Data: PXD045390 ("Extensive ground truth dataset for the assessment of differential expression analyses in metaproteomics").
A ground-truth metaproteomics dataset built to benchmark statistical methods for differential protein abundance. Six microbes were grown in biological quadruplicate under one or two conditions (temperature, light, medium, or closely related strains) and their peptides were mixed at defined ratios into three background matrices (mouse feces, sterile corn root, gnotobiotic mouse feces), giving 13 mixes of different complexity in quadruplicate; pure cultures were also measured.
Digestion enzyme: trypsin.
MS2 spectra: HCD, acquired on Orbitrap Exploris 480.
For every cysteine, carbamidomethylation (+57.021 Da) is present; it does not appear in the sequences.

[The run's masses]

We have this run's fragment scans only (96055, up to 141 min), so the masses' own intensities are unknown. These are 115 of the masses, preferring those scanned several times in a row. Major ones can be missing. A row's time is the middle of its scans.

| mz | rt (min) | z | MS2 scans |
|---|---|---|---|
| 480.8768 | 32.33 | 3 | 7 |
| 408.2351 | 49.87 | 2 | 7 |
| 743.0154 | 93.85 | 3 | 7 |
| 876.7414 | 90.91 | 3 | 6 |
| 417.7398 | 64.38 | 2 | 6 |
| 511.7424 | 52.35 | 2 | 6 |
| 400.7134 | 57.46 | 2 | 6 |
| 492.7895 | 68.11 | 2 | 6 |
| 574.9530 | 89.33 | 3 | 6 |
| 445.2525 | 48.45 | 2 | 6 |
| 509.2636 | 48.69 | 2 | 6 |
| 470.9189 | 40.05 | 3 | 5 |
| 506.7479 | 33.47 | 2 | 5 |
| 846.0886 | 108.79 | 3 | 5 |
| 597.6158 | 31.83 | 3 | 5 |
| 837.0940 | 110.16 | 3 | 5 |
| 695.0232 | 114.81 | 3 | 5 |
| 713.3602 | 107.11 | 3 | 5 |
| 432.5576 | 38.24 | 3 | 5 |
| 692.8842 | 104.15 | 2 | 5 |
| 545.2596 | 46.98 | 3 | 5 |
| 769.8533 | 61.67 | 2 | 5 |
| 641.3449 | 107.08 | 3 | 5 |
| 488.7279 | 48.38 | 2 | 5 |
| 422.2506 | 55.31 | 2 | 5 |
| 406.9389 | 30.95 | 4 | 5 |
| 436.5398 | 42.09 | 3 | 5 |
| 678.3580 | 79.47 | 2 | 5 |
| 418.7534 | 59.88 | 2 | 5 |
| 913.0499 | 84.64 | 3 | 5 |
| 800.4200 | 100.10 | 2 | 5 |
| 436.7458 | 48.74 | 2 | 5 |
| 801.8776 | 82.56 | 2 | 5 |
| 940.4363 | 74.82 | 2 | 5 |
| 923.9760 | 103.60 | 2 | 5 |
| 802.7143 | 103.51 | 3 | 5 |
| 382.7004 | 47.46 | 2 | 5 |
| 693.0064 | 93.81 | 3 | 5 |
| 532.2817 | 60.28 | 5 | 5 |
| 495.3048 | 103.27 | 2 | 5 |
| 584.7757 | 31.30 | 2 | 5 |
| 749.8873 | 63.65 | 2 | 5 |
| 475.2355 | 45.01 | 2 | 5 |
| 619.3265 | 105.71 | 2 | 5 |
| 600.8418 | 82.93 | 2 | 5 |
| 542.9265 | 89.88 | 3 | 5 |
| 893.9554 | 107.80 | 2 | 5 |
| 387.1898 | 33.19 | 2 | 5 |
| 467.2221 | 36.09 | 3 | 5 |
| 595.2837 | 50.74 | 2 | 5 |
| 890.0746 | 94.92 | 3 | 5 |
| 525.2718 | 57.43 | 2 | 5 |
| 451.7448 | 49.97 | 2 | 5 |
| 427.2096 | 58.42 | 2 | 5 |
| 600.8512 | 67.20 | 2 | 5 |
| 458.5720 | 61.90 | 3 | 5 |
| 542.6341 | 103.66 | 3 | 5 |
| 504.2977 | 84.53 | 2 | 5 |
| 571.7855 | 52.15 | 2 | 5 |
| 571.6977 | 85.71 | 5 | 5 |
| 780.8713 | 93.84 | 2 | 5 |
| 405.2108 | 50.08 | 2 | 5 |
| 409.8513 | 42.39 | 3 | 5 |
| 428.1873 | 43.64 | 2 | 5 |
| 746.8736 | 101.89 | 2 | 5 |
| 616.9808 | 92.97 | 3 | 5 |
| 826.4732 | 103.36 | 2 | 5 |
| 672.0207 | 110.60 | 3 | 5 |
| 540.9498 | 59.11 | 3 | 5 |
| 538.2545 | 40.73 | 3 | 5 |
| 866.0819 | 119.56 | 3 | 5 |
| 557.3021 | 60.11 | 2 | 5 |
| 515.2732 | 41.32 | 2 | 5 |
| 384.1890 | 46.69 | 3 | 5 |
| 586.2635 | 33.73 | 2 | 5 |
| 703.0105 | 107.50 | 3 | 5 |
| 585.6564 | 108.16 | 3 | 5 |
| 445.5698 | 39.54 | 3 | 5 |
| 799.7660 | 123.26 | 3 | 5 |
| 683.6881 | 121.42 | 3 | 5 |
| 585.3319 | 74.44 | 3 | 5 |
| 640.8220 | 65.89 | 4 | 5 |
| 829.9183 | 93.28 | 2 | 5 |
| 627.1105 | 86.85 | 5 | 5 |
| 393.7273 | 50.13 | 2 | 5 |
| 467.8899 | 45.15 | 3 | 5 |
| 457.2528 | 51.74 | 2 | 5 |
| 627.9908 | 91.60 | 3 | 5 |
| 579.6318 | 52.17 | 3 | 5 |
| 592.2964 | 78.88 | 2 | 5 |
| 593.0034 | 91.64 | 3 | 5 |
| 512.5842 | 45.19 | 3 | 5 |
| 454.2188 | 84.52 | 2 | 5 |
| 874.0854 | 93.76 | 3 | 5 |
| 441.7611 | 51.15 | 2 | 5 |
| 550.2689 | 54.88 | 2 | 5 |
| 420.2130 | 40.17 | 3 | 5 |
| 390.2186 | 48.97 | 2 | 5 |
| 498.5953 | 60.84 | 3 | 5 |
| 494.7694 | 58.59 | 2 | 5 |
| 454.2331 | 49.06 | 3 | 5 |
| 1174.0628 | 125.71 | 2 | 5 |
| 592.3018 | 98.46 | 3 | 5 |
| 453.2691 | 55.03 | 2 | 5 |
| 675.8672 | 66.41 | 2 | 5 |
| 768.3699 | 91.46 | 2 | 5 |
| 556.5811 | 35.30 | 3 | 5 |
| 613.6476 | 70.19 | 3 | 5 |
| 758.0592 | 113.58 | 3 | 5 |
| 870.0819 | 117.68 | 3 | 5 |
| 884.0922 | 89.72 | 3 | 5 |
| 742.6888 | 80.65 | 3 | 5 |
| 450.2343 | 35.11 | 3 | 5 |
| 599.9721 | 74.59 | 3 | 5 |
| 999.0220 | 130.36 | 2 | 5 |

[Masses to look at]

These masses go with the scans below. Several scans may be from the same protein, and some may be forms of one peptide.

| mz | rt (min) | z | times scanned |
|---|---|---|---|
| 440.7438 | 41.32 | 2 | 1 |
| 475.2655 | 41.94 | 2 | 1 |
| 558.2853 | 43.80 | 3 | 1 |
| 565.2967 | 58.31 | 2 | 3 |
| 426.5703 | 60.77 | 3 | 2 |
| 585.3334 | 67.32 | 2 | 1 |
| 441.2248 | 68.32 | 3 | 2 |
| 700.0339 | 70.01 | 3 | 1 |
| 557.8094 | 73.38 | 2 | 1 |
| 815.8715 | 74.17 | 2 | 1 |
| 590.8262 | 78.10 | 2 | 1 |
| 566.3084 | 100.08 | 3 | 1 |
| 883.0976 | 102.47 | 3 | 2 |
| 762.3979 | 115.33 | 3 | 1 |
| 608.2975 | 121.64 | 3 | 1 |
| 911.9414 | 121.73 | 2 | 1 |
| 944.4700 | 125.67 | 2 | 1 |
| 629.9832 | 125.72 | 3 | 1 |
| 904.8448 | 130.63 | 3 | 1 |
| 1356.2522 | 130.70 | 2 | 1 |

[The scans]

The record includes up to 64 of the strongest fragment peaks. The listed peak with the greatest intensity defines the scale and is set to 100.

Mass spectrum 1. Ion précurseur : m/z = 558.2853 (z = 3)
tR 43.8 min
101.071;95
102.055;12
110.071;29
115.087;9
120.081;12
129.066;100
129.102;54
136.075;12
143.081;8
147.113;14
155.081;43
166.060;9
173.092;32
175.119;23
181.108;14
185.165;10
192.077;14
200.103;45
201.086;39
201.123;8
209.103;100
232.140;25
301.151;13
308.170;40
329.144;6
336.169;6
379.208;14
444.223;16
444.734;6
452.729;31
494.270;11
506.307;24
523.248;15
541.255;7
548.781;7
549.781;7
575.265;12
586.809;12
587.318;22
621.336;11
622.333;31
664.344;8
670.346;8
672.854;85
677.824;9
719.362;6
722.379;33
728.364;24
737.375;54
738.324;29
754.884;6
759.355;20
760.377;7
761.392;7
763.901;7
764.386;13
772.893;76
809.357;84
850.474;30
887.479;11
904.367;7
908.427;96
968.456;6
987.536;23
Marked peaks:
y1 +R	175.119
y4 +FLA	506.307
y5 +D	621.336
y6 +T	722.379
y7 +K	850.474
y8 +H	987.536
y8++	494.270
y10++ +NA	586.809
y11++ +A	622.333
y12++ +T	672.854
y13++ +E	737.375
y14++ +A	772.893
b2 +GA	129.066
b3 +A	200.103
b4 +E	329.144
y12-NH3++	664.344
y13-H2O++	728.364
y14-NH3++	764.386
b12-H2O++	575.265
a2	101.071
a4	301.151
AA-CO internal	115.087
AA internal	143.081
TA-H2O internal	155.081
TA internal	173.092
AH-CO internal	181.108
AE internal	201.086
AH internal	209.103
imm(E)	102.055
imm(H)	110.071
imm(F)	120.081
Rank 1: GAAETANAHKTDFLAR
Probability correct: 0.99
Protein: histidine kinase (RL0769, Q1ML90, Rhizobium johnstonii)

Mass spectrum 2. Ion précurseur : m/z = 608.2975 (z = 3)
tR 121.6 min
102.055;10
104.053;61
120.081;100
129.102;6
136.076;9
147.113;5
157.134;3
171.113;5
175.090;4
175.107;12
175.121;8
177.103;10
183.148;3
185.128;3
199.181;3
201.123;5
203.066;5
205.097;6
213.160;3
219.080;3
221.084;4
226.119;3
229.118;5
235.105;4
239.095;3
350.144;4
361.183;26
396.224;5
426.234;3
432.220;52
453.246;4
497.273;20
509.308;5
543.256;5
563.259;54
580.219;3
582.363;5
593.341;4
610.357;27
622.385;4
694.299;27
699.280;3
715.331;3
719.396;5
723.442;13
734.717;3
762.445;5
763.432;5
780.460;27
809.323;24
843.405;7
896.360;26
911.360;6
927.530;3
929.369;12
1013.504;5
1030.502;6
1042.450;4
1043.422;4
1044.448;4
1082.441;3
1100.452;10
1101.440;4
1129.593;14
Marked peaks:
y1 +R	175.121
y3 +GE	361.183
y4 +A	432.220
y5 +M	563.259
y6 +M	694.299
y7 +D	809.323
y8 +S	896.360
y9 +F	1043.422
y10 +G	1100.452
b4	426.234
b5 +A	497.273
b6 +I	610.357
b7 +I	723.442
b8 +G	780.460
b9 +F	927.530
b11 +SD	1129.593
y10-H2O	1082.441
b8-H2O	762.445
b8-NH3	763.432
a2	171.113
a6	582.363
AI-CO internal	157.134
GF-CO internal	177.103
AI internal	185.128
SD internal	203.066
GF internal	205.097
PLNA internal	396.224
PLNAI internal	509.308
imm(E)	102.055
imm(M)	104.053
imm(F)	120.081
Rank 1: TPLNAIIGFSDMMAGER
Probability correct: 0.99
Protein: histidine kinase (RL0769, Q1ML90, Rhizobium johnstonii)

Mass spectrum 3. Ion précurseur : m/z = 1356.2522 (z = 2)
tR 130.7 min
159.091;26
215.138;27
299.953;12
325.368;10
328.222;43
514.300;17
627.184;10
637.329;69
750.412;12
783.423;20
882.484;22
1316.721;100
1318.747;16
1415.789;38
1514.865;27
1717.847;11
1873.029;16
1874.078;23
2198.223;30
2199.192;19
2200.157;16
Marked peaks:
y5	637.329
y6 +L	750.412
y12	1316.721
y13 +V	1415.789
y14 +V	1514.865
y18	1873.029
y21 +PVE	2198.223
b2 +TI	215.138
b3 +L	328.222
b4 +W	514.300
imm(W)	159.091
Rank 1: TILWPVEGTSLVVPVDLAALPTYTR
Probability correct: 0.90
Protein: histidine kinase (RL0769, Q1ML90, Rhizobium johnstonii)

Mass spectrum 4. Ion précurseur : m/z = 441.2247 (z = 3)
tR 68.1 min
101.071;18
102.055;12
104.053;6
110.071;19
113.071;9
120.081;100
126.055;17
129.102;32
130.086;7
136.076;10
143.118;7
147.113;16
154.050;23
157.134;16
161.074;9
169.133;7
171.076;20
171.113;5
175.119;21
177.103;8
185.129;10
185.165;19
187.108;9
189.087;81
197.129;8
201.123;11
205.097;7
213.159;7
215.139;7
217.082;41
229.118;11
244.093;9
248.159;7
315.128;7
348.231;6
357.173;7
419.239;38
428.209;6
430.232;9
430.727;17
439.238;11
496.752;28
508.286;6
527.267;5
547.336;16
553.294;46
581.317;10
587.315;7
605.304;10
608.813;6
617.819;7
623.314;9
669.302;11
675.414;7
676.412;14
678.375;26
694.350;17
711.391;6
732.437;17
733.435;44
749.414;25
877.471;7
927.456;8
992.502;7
Marked peaks:
y1 +R	175.119
y3 +PF	419.239
y4 +K	547.336
y5 +M	678.375
y6 +A	749.414
y7 +Q	877.471
y7++	439.238
y8 +D	992.502
y8++	496.752
y9++ +L	553.294
y10++ +E	617.819
b2 +SE	217.082
y7-NH3++	430.727
y10-H2O++	608.813
a2	189.087
LD-CO internal	201.123
LD internal	229.118
DQ internal	244.093
DQA internal	315.128
imm(Q)	101.071
imm(E)	102.055
imm(M)	104.053
imm(F)	120.081
Rank 1: SELDQAMKPFR
Probability correct: 0.99
Protein: histidine kinase (RL0769, Q1ML90, Rhizobium johnstonii)

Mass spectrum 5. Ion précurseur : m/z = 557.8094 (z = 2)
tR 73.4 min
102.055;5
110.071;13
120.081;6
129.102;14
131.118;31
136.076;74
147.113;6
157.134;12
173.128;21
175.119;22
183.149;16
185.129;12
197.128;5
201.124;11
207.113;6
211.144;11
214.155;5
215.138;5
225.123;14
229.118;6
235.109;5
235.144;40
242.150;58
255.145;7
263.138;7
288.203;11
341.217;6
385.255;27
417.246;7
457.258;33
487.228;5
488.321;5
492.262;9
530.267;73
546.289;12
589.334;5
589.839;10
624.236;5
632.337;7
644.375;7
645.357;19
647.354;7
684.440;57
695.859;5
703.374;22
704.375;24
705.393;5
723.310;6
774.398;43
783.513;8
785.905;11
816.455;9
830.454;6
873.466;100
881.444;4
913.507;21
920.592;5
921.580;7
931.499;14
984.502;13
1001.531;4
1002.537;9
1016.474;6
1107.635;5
Marked peaks:
y1 +R	175.119
y2 +L	288.203
y3 +E	417.246
y4 +E	546.289
y5 +V	645.357
y6 +E	774.398
y7 +V	873.466
y8 +Q	1001.531
b2 +LQ	242.150
b3 +V	341.217
y8-NH3	984.502
y8-H2O++	492.262
b2-NH3	225.123
a2	214.155
imm(E)	102.055
Rank 1: LQVEVEELR
Probability correct: 0.99
Protein: histidine kinase (RL0769, Q1ML90, Rhizobium johnstonii)
Another precursor seems to contribute: IATWNINGVK/2 at m/z 558.31, with y1 147.113, b2 185.129, y6 644.375, y7 830.454, y8 931.499, y9 1002.537

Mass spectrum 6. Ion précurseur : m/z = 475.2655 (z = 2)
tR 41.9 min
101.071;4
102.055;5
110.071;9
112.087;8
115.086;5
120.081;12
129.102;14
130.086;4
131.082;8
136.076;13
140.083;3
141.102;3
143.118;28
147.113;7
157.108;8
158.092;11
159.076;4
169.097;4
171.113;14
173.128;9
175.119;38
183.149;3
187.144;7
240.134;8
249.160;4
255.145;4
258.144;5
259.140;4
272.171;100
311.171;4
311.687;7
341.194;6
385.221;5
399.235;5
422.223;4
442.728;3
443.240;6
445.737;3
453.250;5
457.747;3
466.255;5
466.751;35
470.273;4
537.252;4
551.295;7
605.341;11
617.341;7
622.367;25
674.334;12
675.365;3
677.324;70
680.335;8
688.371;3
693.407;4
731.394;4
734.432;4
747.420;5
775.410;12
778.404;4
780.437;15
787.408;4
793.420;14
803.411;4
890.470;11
Marked peaks:
y1 +R	175.119
y5	551.295
y6 +E	680.335
y7 +L	793.420
b3 +RLE	399.235
b4 +A	470.273
b5 +F	617.341
b7 +GT	775.410
y1-H2O	157.108
y1-NH3	158.092
y2-NH3	259.140
b4-NH3	453.250
parent-H2O++	466.255
parent-NH3++	466.751
imm(E)	102.055
imm(R-NH3)	112.087
imm(F)	120.081
Rank 1: RLEAFGTR
Probability correct: 0.99
Protein: histidine kinase (RL0769, Q1ML90, Rhizobium johnstonii)
Another precursor seems to contribute: GLSAPAIHGK/2 at m/z 475.78, with y1 147.113, b2 171.113, b3 258.144, y3 341.194, y6 622.367, y7 693.407, b8 747.420, y8 780.437

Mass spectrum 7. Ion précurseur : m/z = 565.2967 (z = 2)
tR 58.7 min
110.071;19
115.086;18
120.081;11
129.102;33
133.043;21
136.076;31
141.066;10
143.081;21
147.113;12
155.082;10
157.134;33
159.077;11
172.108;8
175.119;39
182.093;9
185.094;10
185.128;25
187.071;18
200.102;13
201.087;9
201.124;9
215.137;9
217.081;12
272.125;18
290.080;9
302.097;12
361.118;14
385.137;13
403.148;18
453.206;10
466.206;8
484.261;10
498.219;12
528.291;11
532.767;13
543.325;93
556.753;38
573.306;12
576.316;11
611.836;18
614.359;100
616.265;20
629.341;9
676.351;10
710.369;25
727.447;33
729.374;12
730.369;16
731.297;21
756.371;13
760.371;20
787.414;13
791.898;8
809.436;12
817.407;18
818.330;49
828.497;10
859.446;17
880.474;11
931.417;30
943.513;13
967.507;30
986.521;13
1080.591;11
Marked peaks:
y1 +R	175.119
y5	543.325
y6 +A	614.359
y7 +L	727.447
y8 +T	828.497
y9 +D	943.513
b2 +AD	187.071
b3 +D	302.097
b4 +T	403.148
b4-H2O	385.137
b5-H2O	498.219
a2	159.077
Rank 1: ADDTLAPVTAR
Probability correct: 0.99
Protein: histidine kinase (RL0769, Q1ML90, Rhizobium johnstonii)
Another precursor seems to contribute: IACEAALSAVHQAQAR/3 at m/z 565.96, with b2 185.128, y5 573.306, y6 710.369, y7 809.436, y8 880.474, y9 967.507, y10 1080.591

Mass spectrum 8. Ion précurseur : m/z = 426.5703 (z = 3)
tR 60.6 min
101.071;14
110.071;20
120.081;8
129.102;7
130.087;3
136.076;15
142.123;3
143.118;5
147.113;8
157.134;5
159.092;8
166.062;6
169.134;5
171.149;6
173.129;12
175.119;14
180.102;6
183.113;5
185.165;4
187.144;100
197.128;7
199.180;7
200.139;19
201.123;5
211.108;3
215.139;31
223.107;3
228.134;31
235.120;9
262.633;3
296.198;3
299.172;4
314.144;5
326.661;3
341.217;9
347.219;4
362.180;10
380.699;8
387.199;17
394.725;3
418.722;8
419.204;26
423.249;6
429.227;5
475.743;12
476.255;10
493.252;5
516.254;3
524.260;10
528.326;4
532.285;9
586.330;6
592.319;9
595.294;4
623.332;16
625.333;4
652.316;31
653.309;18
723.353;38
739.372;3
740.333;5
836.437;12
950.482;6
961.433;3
Marked peaks:
y1 +R	175.119
y3 +PD	387.199
y4 +H	524.260
y4++	262.633
y5 +A	595.294
y6 +G	652.316
y6++	326.661
y7 +A	723.353
y7++	362.180
y8 +L	836.437
y8++	418.722
y9 +N	950.482
y9++	475.743
y10++ +I	532.285
b2 +TL	215.139
b2-H2O	197.128
a2	187.144
IN-CO internal	200.139
IN internal	228.134
HP internal	235.120
NLA internal	299.172
LIN internal	341.217
imm(H)	110.071
Rank 1: TLINLAGAHPDR
Probability correct: 0.99
Protein: histidine kinase (RL0769, Q1ML90, Rhizobium johnstonii)

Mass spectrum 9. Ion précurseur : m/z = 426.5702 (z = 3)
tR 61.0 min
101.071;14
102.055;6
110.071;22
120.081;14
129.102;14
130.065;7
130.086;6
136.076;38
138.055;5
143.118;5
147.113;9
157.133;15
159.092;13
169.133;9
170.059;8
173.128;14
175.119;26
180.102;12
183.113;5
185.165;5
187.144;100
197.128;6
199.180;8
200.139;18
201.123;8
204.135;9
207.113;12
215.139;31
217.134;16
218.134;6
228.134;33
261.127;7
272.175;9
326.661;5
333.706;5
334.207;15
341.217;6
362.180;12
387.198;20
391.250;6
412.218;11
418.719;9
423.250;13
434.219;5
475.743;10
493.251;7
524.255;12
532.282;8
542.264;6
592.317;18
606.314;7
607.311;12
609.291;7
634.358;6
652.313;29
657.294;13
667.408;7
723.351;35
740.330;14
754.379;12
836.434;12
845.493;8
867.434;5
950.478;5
The same precursor as scan 8 and at about the same time. Recurring here: scan 8's y6++, y7, y7++, y8, y8++, y9, y9++ and y10++.
Marked peaks:
y1 +R	175.119
y3 +PD	387.198
y4 +H	524.255
y6 +GA	652.313
y6++	326.661
y7 +A	723.351
y7++	362.180
y8 +L	836.434
y8++	418.719
y9 +N	950.478
y9++	475.743
y10++ +I	532.282
b2 +TL	215.139
b2-H2O	197.128
a2	187.144
IN-CO internal	200.139
IN internal	228.134
LIN internal	341.217
imm(H)	110.071
Rank 1: TLINLAGAHPDR
Probability correct: 0.99
Protein: histidine kinase (RL0769, Q1ML90, Rhizobium johnstonii)

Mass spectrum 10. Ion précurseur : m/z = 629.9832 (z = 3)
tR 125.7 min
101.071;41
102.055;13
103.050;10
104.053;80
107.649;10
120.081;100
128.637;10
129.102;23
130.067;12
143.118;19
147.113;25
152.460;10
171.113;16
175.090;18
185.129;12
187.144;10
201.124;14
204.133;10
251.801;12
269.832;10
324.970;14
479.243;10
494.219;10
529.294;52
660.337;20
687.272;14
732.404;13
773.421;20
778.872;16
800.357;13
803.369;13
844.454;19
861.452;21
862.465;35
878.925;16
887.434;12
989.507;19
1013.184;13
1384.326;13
Marked peaks:
y1 +K	147.113
y2 +G	204.133
y5 +PVE	529.294
y6 +M	660.337
y7 +L	773.421
y8 +A	844.454
b6	687.272
b7 +L	800.357
y1-H2O	129.102
imm(E)	102.055
imm(M)	104.053
Rank 1: WEDANALMLALMPVEGK
Probability correct: 0.99
Protein: histidine kinase (RL0769, Q1ML90, Rhizobium johnstonii)

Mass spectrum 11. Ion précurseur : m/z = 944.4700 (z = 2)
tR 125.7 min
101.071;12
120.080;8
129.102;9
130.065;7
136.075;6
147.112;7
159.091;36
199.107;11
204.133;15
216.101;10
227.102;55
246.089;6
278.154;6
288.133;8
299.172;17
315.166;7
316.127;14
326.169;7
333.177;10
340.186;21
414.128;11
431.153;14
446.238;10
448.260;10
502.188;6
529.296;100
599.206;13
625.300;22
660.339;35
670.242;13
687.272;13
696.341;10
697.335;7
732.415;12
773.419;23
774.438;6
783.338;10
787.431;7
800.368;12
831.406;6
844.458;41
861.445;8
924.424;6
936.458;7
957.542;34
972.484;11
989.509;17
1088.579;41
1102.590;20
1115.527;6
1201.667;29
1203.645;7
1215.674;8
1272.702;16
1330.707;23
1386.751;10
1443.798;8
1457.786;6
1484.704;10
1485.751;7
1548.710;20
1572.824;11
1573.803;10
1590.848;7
The same neutral mass as scan 10, in a different charge state and at about the same time. Shared peaks include that scan's b6, b7, y1, y2, y5, y6, y7 and y8.
Marked peaks:
y1 +K	147.112
y2 +G	204.133
y3 +E	333.177
y5 +PV	529.296
y6 +M	660.339
y7 +L	773.419
y8 +A	844.458
y9 +L	957.542
y10 +M	1088.579
y11 +L	1201.667
y12 +A	1272.702
y13 +N	1386.751
y14 +A	1457.786
y15 +D	1572.824
b2 +WE	316.127
b3 +D	431.153
b4 +A	502.188
b6 +NA	687.272
b7 +L	800.368
b10 +MLA	1115.527
y1-H2O	129.102
y3-H2O	315.166
b5-NH3	599.206
b6-NH3	670.242
b7-NH3	783.338
a2	288.133
PVE internal	326.169
imm(W)	159.091
Rank 1: WEDANALMLALMPVEGK
Probability correct: 0.99
Protein: histidine kinase (RL0769, Q1ML90, Rhizobium johnstonii)
Another precursor seems to contribute: GLQFLDLIQEGNIGLMK/2 at m/z 945.02, with y2 278.154, b3 299.172, b4 446.238, y4 448.260, b7 787.431, y8 861.445, y9 989.509, y10 1102.590, y11 1215.674, y12 1330.707, y14 1590.848

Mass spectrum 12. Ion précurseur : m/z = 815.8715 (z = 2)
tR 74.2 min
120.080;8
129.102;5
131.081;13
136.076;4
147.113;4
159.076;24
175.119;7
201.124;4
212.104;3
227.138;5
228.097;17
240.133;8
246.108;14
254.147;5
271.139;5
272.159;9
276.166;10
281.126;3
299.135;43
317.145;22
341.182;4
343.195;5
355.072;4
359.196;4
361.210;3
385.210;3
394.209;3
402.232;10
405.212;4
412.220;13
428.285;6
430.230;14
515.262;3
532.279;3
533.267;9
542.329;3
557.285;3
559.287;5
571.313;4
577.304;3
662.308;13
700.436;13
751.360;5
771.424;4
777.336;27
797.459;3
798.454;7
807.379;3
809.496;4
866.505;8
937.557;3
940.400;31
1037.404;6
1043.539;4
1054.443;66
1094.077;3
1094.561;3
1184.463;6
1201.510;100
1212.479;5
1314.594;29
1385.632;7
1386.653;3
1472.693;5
Marked peaks:
y1 +R	175.119
y2 +T	276.166
y3 +E	405.212
y4 +Q	533.267
y5 +E	662.308
y6 +D	777.336
y7 +Y	940.400
y8 +N	1054.443
y9 +F	1201.510
y10 +L	1314.594
y11 +A	1385.632
b2 +SA	159.076
b3 +S	246.108
b4 +A	317.145
b5 +L	430.230
y4-H2O	515.262
b3-H2O	228.097
b4-H2O	299.135
b5-H2O	412.220
b6-H2O	559.287
a2	131.081
a5	402.232
SAL-H2O internal	254.147
SAL internal	272.159
ASAL internal	343.195
imm(F)	120.080
imm(Y)	136.076
Rank 1: SASALFNYDEQETR
Probability correct: 0.99
Protein: histidine kinase (RL0769, Q1ML90, Rhizobium johnstonii)

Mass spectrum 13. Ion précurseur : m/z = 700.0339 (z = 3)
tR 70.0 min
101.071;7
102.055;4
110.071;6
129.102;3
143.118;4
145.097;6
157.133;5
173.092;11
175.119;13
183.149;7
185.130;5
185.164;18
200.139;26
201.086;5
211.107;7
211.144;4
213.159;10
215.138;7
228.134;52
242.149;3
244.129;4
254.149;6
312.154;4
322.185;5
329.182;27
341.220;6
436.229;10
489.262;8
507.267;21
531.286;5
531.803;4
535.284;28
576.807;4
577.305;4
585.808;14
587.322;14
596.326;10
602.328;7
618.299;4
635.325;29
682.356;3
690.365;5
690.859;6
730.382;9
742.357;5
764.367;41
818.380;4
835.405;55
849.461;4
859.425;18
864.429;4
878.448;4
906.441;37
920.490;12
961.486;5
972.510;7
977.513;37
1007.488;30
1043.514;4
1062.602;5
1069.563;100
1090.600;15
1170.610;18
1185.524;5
Marked peaks:
y1 +R	175.119
y2 +F	322.185
y3 +N	436.229
y4 +A	507.267
y5 +Q	635.325
y6 +E	764.367
y7 +A	835.405
y8 +A	906.441
y9 +T	1007.488
b2 +IV	213.159
b3 +Q	341.220
b8	849.461
b9 +A	920.490
b10 +G	977.513
b10++	489.262
b11 +L	1090.600
b12++ +T	596.326
y5-NH3	618.299
y7-NH3	818.380
b12-H2O++	587.322
a2	185.164
a11	1062.602
TA-CO internal	145.097
TA internal	173.092
VQ-CO internal	200.139
AE internal	201.086
LT internal	215.138
VQ internal	228.134
QL internal	242.149
TAA internal	244.129
imm(Q)	101.071
imm(E)	102.055
imm(H)	110.071
Rank 1: IVQLHNSGAGLTAAEQANFR as its M+1 isotope
Probability correct: 0.95
Next best: IVQLHNSGGALTAAEQANFR as its M+1 isotope, probability 0.05
Another sequence also explains some of the peaks.
Protein: histidine kinase (RL0769, Q1ML90, Rhizobium johnstonii)

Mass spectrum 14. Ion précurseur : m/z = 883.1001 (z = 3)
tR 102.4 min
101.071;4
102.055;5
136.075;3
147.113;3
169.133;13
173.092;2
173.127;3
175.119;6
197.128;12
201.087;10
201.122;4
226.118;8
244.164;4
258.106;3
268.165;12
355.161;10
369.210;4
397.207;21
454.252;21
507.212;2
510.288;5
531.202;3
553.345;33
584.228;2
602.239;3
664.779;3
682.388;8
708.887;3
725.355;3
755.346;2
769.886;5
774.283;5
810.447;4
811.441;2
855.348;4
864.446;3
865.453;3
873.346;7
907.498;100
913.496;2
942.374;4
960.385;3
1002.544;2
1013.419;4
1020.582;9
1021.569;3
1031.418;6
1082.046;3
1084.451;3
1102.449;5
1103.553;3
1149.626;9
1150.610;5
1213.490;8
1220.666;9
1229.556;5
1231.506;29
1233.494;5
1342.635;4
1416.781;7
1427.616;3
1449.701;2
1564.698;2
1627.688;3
Marked peaks:
y1 +R	175.119
y5	553.345
y6 +E	682.388
y7 +Q	810.447
y8 +P	907.498
y8++	454.252
y9 +L	1020.582
y10 +E	1149.626
y11 +A	1220.666
y13 +PV	1416.781
y13++	708.887
b2 +AE	201.087
b3 +G	258.106
b6 +SAD	531.202
b7 +A	602.239
b9 +GD	774.283
b10 +V	873.346
b11 +S	960.385
b12 +A	1031.418
b13 +A	1102.449
b14 +E	1231.506
b16 +PV	1427.616
b18 +AE	1627.688
y7-NH3++	397.207
b7-H2O	584.228
b10-H2O	855.348
b11-H2O	942.374
b12-H2O	1013.419
b13-H2O	1084.451
b14-H2O	1213.490
a2	173.092
PV-CO internal	169.133
PV internal	197.128
PQ internal	226.118
PVA internal	268.165
PQE internal	355.161
PVAEL internal	510.288
imm(Q)	101.071
imm(E)	102.055
Rank 1: AEGSADAGDVSAAEPVAELPQEPPALR
Probability correct: 0.99
Protein: histidine kinase (RL0769, Q1ML90, Rhizobium johnstonii)

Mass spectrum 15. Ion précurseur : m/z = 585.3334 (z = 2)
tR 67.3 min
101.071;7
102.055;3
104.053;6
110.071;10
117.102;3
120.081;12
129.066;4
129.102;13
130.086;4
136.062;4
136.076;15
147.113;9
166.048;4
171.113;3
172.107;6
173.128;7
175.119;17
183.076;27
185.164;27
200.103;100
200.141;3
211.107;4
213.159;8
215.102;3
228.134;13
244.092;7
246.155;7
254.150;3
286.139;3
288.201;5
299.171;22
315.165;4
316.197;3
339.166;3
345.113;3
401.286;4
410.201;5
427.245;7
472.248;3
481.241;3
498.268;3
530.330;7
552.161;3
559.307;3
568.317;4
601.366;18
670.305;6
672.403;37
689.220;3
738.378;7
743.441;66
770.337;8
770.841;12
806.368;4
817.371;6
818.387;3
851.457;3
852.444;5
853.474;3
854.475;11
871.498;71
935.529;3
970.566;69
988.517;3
Marked peaks:
y1 +R	175.119
y2 +I	288.201
y3 +L	401.286
y4 +E	530.330
y5 +A	601.366
y6 +A	672.403
y7 +A	743.441
y8 +Q	871.498
y9 +V	970.566
b2 +AQ	200.103
b3 +V	299.171
b5 +QA	498.268
y8-NH3	854.475
y8-H2O++	427.245
b2-NH3	183.076
b4-NH3	410.201
b5-NH3	481.241
a2	172.107
QV-CO internal	200.141
QV internal	228.134
imm(Q)	101.071
imm(E)	102.055
Rank 1: AQVQAAAELIR
Probability correct: 0.99
Protein: histidine kinase (RL0769, Q1ML90, Rhizobium johnstonii)

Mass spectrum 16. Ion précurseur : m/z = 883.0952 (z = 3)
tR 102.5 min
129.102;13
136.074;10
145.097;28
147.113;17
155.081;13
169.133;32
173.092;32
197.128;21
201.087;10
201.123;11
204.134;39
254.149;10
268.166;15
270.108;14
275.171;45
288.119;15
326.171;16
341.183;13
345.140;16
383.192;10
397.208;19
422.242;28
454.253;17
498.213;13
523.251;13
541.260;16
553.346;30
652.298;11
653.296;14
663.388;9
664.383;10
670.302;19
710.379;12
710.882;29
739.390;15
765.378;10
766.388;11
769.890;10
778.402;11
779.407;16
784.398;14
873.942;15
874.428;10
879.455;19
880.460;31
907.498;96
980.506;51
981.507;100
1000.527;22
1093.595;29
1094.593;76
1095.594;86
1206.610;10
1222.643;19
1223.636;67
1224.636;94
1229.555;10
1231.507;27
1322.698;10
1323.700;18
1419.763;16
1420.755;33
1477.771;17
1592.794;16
The same precursor as scan 14 and at about the same time. Shared peaks include scan 14's b2, b14, y5, y8 and y8++.
Marked peaks:
y5	553.346
y8 +PQE	907.498
y8++	454.253
b2 +AE	201.087
b4 +GS	345.140
b14	1231.507
y6-H2O	664.383
y17-NH3++	879.455
a2	173.092
Rank 1: AEGSADAGDVSAAEPVAELPQEPPALR
Probability correct: 0.60
Next best: something unlisted, probability 0.40
Protein: histidine kinase (RL0769, Q1ML90, Rhizobium johnstonii), if the peptide is right
Another precursor seems to contribute: TADGPVEITTDQLFAGK/2 at m/z 881.95, with y1 147.113, y2 204.134, y3 275.171, b3 288.119, y4 422.242, b6 541.260, b7 670.302, y9 980.506, y10 1093.595

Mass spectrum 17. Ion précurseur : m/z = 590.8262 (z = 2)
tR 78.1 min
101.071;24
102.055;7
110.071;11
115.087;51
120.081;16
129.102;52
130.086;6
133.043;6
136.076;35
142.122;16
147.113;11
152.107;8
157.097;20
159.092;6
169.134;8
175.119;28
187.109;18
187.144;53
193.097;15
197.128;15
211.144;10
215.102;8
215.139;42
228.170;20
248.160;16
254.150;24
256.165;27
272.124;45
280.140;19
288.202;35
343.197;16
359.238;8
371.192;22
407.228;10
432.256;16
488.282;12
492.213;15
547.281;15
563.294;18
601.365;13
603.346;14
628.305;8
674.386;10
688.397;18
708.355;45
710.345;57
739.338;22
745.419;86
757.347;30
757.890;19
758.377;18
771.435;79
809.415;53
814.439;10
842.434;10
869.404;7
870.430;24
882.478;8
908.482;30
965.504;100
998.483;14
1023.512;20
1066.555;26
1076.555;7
Marked peaks:
y1 +R	175.119
y2 +L	288.202
y3 +A	359.238
y4 +E	488.282
y5 +L	601.365
y6 +S	688.397
y7 +G	745.419
y8 +Y	908.482
y9 +G	965.504
y10 +T	1066.555
b2 +LT	215.139
b2-H2O	197.128
b3-H2O	254.150
a2	187.144
imm(E)	102.055
imm(Y)	136.076
Rank 1: LTGYGSLEALR as its M+1 isotope
Probability correct: 0.99
Protein: histidine kinase (RL0769, Q1ML90, Rhizobium johnstonii)

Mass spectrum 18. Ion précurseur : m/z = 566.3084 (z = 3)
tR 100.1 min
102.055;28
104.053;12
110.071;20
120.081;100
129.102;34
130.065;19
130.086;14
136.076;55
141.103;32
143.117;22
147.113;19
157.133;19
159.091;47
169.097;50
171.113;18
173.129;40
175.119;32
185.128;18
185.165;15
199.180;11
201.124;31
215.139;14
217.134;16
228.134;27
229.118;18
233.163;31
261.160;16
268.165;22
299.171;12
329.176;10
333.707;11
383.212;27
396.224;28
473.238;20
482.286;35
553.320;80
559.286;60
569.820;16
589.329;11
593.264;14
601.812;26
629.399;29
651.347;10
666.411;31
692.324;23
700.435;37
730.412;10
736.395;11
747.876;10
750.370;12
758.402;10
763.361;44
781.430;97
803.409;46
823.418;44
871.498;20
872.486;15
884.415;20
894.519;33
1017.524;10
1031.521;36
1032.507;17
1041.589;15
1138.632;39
Marked peaks:
y1 +R	175.119
y3 +HA	383.212
y4 +V	482.286
y5 +A	553.320
y6 +I	666.411
y6++	333.707
y7 +D	781.430
y8 +I	894.519
y9 +F	1041.589
y10 +P	1138.632
y10++	569.820
y11++ +Y	651.347
b2 +PA	169.097
b3 +V	268.165
b4 +Q	396.224
b5 +Y	559.286
b7 +PF	803.409
b9 +ID	1031.521
a2	141.103
AV-CO internal	143.117
IA-CO internal	157.133
AV internal	171.113
IA internal	185.128
ID-CO internal	201.124
VQ internal	228.134
ID internal	229.118
FI-CO internal	233.163
FI internal	261.160
AVQ internal	299.171
PFID internal	473.238
imm(H)	110.071
imm(F)	120.081
imm(Y)	136.076
Rank 1: PAVQYPFIDIAVHAR
Probability correct: 0.99
Protein: histidine kinase (RL0769, Q1ML90, Rhizobium johnstonii)

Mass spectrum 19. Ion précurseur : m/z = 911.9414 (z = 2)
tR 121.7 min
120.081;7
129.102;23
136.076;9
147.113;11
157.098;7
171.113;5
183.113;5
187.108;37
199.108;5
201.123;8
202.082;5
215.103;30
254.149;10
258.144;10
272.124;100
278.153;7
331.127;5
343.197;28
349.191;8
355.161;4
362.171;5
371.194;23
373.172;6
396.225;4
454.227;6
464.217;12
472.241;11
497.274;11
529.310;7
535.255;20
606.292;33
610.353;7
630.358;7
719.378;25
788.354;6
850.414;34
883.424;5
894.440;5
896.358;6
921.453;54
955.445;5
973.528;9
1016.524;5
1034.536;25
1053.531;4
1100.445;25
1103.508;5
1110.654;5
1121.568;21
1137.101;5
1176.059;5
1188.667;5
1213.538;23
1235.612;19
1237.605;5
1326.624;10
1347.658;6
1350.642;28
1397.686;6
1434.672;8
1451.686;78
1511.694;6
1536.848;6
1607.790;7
Marked peaks:
y1 +K	147.113
y2 +M	278.153
y3 +A	349.191
y4 +D	464.217
y5 +A	535.255
y6 +A	606.292
y7 +L	719.378
y8 +M	850.414
y9 +A	921.453
y10 +L	1034.536
y11 +S	1121.568
y12 +N	1235.612
y13 +D	1350.642
y14 +T	1451.686
y16 +GV	1607.790
b2 +DV	215.103
b3 +G	272.124
b4 +V	371.194
b5 +T	472.241
b11	1103.508
y1-H2O	129.102
y10-H2O	1016.524
y14-NH3	1434.672
b5-H2O	454.227
b9-H2O	883.424
b10-NH3	955.445
a2	187.108
a4	343.197
VG internal	157.098
VT-H2O internal	183.113
VT internal	201.123
NS internal	202.082
GVT internal	258.144
TDN internal	331.127
GVTD internal	373.172
Rank 1: DVGVTDNSLAMLAADAMK as its M+1 isotope
Probability correct: 0.90

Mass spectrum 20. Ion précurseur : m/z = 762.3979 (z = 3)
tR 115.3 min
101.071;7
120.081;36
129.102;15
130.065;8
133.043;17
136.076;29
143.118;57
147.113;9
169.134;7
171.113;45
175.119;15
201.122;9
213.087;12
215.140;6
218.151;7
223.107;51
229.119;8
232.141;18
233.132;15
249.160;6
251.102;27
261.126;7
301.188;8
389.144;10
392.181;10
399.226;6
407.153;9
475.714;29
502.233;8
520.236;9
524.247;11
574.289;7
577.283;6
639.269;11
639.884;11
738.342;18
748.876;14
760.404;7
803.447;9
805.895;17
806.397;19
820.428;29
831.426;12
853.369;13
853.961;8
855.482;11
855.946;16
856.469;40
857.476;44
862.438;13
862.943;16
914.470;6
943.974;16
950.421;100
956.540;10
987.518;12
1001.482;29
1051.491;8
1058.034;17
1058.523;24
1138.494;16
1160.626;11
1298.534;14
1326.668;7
Marked peaks:
y1 +R	175.119
y2 +G	232.141
y5 +LND	574.289
y7 +SV	760.404
y8 +A	831.426
y10 +GV	987.518
y15++	748.876
y16++ +N	805.895
y17++ +L	862.438
y18++ +Y	943.974
y19++ +D	1001.482
y20++ +I	1058.034
b2 +AV	171.113
b4 +ID	399.226
a2	143.118
IDY internal	392.181
imm(Y)	136.076
y16++ isotope	806.397
y17++ isotope	862.943
Rank 1: AVIDYLNGLSDHGVASVLNDGR
Probability correct: 0.90
Protein: histidine kinase (RL0769, Q1ML90, Rhizobium johnstonii)
Another precursor seems to contribute: SYSSIFSTLCSTPDVDDAYR/3 at m/z 762.01, with b2 251.102, y4 524.247, y5 639.269, y6 738.342, y7 853.369, y8 950.421, y10 1138.494, y11 1298.534

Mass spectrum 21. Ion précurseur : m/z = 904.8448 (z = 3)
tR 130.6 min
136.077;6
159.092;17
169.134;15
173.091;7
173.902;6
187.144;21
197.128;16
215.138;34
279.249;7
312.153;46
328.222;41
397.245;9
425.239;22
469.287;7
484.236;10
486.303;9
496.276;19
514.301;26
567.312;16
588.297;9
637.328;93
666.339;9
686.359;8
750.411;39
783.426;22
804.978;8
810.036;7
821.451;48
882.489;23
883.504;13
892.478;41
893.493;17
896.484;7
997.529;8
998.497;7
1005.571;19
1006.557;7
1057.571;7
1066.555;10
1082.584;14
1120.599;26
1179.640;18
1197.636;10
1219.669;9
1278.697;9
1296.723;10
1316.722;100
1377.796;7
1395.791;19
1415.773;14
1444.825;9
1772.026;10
Marked peaks:
y5	637.328
y6 +L	750.411
y7 +A	821.451
y8 +A	892.478
y9 +L	1005.571
y10 +D	1120.599
y11 +V	1219.669
y12 +P	1316.722
y13 +V	1415.773
b2 +TI	215.138
b3 +L	328.222
b4 +W	514.301
b8	896.484
b9 +T	997.529
b11 +SL	1197.636
b12 +V	1296.723
b13 +V	1395.791
b2-H2O	197.128
b10-H2O	1066.555
b11-H2O	1179.640
b12-H2O	1278.697
b13-H2O	1377.796
a2	187.144
a4	486.303
PVD internal	312.153
PVDL internal	425.239
PVEGT internal	484.236
PVDLA internal	496.276
PVDLAA internal	567.312
imm(Y)	136.077
imm(W)	159.092
Rank 1: TILWPVEGTSLVVPVDLAALPTYTR as its M+1 isotope
Probability correct: 0.99
Protein: histidine kinase (RL0769, Q1ML90, Rhizobium johnstonii)

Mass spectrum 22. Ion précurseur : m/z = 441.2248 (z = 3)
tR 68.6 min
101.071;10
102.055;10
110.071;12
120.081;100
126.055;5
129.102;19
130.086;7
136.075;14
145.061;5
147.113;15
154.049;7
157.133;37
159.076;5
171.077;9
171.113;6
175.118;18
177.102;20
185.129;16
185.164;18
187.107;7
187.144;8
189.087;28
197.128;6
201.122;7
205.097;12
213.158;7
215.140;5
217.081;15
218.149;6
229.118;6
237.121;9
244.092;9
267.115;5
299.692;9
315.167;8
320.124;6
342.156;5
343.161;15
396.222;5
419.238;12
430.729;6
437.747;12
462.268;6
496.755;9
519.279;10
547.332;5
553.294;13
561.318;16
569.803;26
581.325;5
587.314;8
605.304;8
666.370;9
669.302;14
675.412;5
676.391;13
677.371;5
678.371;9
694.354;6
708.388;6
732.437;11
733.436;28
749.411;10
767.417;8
The same precursor as scan 4 and at about the same time. Recurring here: that scan's b2, y1, y3, y4, y5, y6, y8++ and y9++.
Marked peaks:
y1 +R	175.118
y3 +PF	419.238
y4 +K	547.332
y5 +M	678.371
y6 +A	749.411
y8++ +DQ	496.755
y9++ +L	553.294
b2 +SE	217.081
y7-NH3++	430.729
a2	189.087
imm(Q)	101.071
imm(E)	102.055
imm(F)	120.081
Rank 1: SELDQAMKPFR
Probability correct: 0.99
Protein: histidine kinase (RL0769, Q1ML90, Rhizobium johnstonii)

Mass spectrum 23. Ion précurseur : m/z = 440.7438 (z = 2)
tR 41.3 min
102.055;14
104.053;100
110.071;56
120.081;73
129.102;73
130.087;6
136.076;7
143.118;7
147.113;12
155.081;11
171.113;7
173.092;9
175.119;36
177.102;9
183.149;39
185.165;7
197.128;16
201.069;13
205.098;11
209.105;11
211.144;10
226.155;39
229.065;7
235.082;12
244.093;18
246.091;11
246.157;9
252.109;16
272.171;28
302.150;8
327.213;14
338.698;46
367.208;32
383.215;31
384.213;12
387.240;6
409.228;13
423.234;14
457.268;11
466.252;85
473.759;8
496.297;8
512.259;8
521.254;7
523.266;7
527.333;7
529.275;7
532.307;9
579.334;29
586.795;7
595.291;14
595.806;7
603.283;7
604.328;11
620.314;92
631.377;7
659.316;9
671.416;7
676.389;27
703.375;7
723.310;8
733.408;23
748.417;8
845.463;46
Marked peaks:
y1 +R	175.119
y2 +P	272.171
y3 +H	409.228
y4 +G	466.252
y5 +I	579.334
y6 +P	676.389
y6++	338.698
y7 +G	733.408
y7++	367.208
b2 +FG	205.098
b3 +P	302.150
a2	177.102
imm(H)	110.071
imm(F)	120.081
Rank 1: FGPIGHPR
Probability correct: 0.99
Protein: histidine kinase (RL0769, Q1ML90, Rhizobium johnstonii)

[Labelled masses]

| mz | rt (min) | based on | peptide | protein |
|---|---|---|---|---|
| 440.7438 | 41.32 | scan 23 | FGPIGHPR | histidine kinase (Q1ML90) |
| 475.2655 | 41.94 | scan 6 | RLEAFGTR | histidine kinase (Q1ML90) |
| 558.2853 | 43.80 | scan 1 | GAAETANAHKTDFLAR | histidine kinase (Q1ML90) |
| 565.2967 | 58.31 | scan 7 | ADDTLAPVTAR | histidine kinase (Q1ML90) |
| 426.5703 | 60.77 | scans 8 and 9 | TLINLAGAHPDR | histidine kinase (Q1ML90) |
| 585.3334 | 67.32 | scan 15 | AQVQAAAELIR | histidine kinase (Q1ML90) |
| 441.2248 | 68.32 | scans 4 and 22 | SELDQAMKPFR | histidine kinase (Q1ML90) |
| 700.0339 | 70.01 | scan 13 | IVQLHNSGAGLTAAEQANFR as its M+1 isotope | histidine kinase (Q1ML90) |
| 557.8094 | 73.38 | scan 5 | LQVEVEELR | histidine kinase (Q1ML90) |
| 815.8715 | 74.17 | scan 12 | SASALFNYDEQETR | histidine kinase (Q1ML90) |
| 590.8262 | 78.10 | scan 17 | LTGYGSLEALR as its M+1 isotope | histidine kinase (Q1ML90) |
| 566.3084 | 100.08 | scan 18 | PAVQYPFIDIAVHAR | histidine kinase (Q1ML90) |
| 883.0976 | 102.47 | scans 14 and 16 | AEGSADAGDVSAAEPVAELPQEPPALR | histidine kinase (Q1ML90) |
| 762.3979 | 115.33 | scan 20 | AVIDYLNGLSDHGVASVLNDGR | histidine kinase (Q1ML90) |
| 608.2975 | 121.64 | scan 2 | TPLNAIIGFSDMMAGER | histidine kinase (Q1ML90) |
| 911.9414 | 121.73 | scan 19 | DVGVTDNSLAMLAADAMK as its M+1 isotope | - |
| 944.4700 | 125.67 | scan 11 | WEDANALMLALMPVEGK | histidine kinase (Q1ML90) |
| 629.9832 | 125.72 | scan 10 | WEDANALMLALMPVEGK | histidine kinase (Q1ML90) |
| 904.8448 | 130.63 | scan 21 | TILWPVEGTSLVVPVDLAALPTYTR as its M+1 isotope | histidine kinase (Q1ML90) |
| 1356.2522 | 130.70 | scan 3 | TILWPVEGTSLVVPVDLAALPTYTR | histidine kinase (Q1ML90) |

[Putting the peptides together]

- Scans 1, 2, 3, 4, 5, 6, 7, 8, 9, 10, 11, 12, 13, 14, 15, 17, 18, 20, 21, 22 and 23: 17 peptides of histidine kinase (RL0769, Q1ML90, Rhizobium johnstonii). These scans cover residues 2-16, 98-108, 175-186, 482-506, 616-642, 655-674, 679-686, 831-841, 870-880, 886-902, 938-946, 971-984, 999-1020, 1069-1084, 1091-1115 and 1244-1254 of its 1310 residues. Scan 16 may belong here too.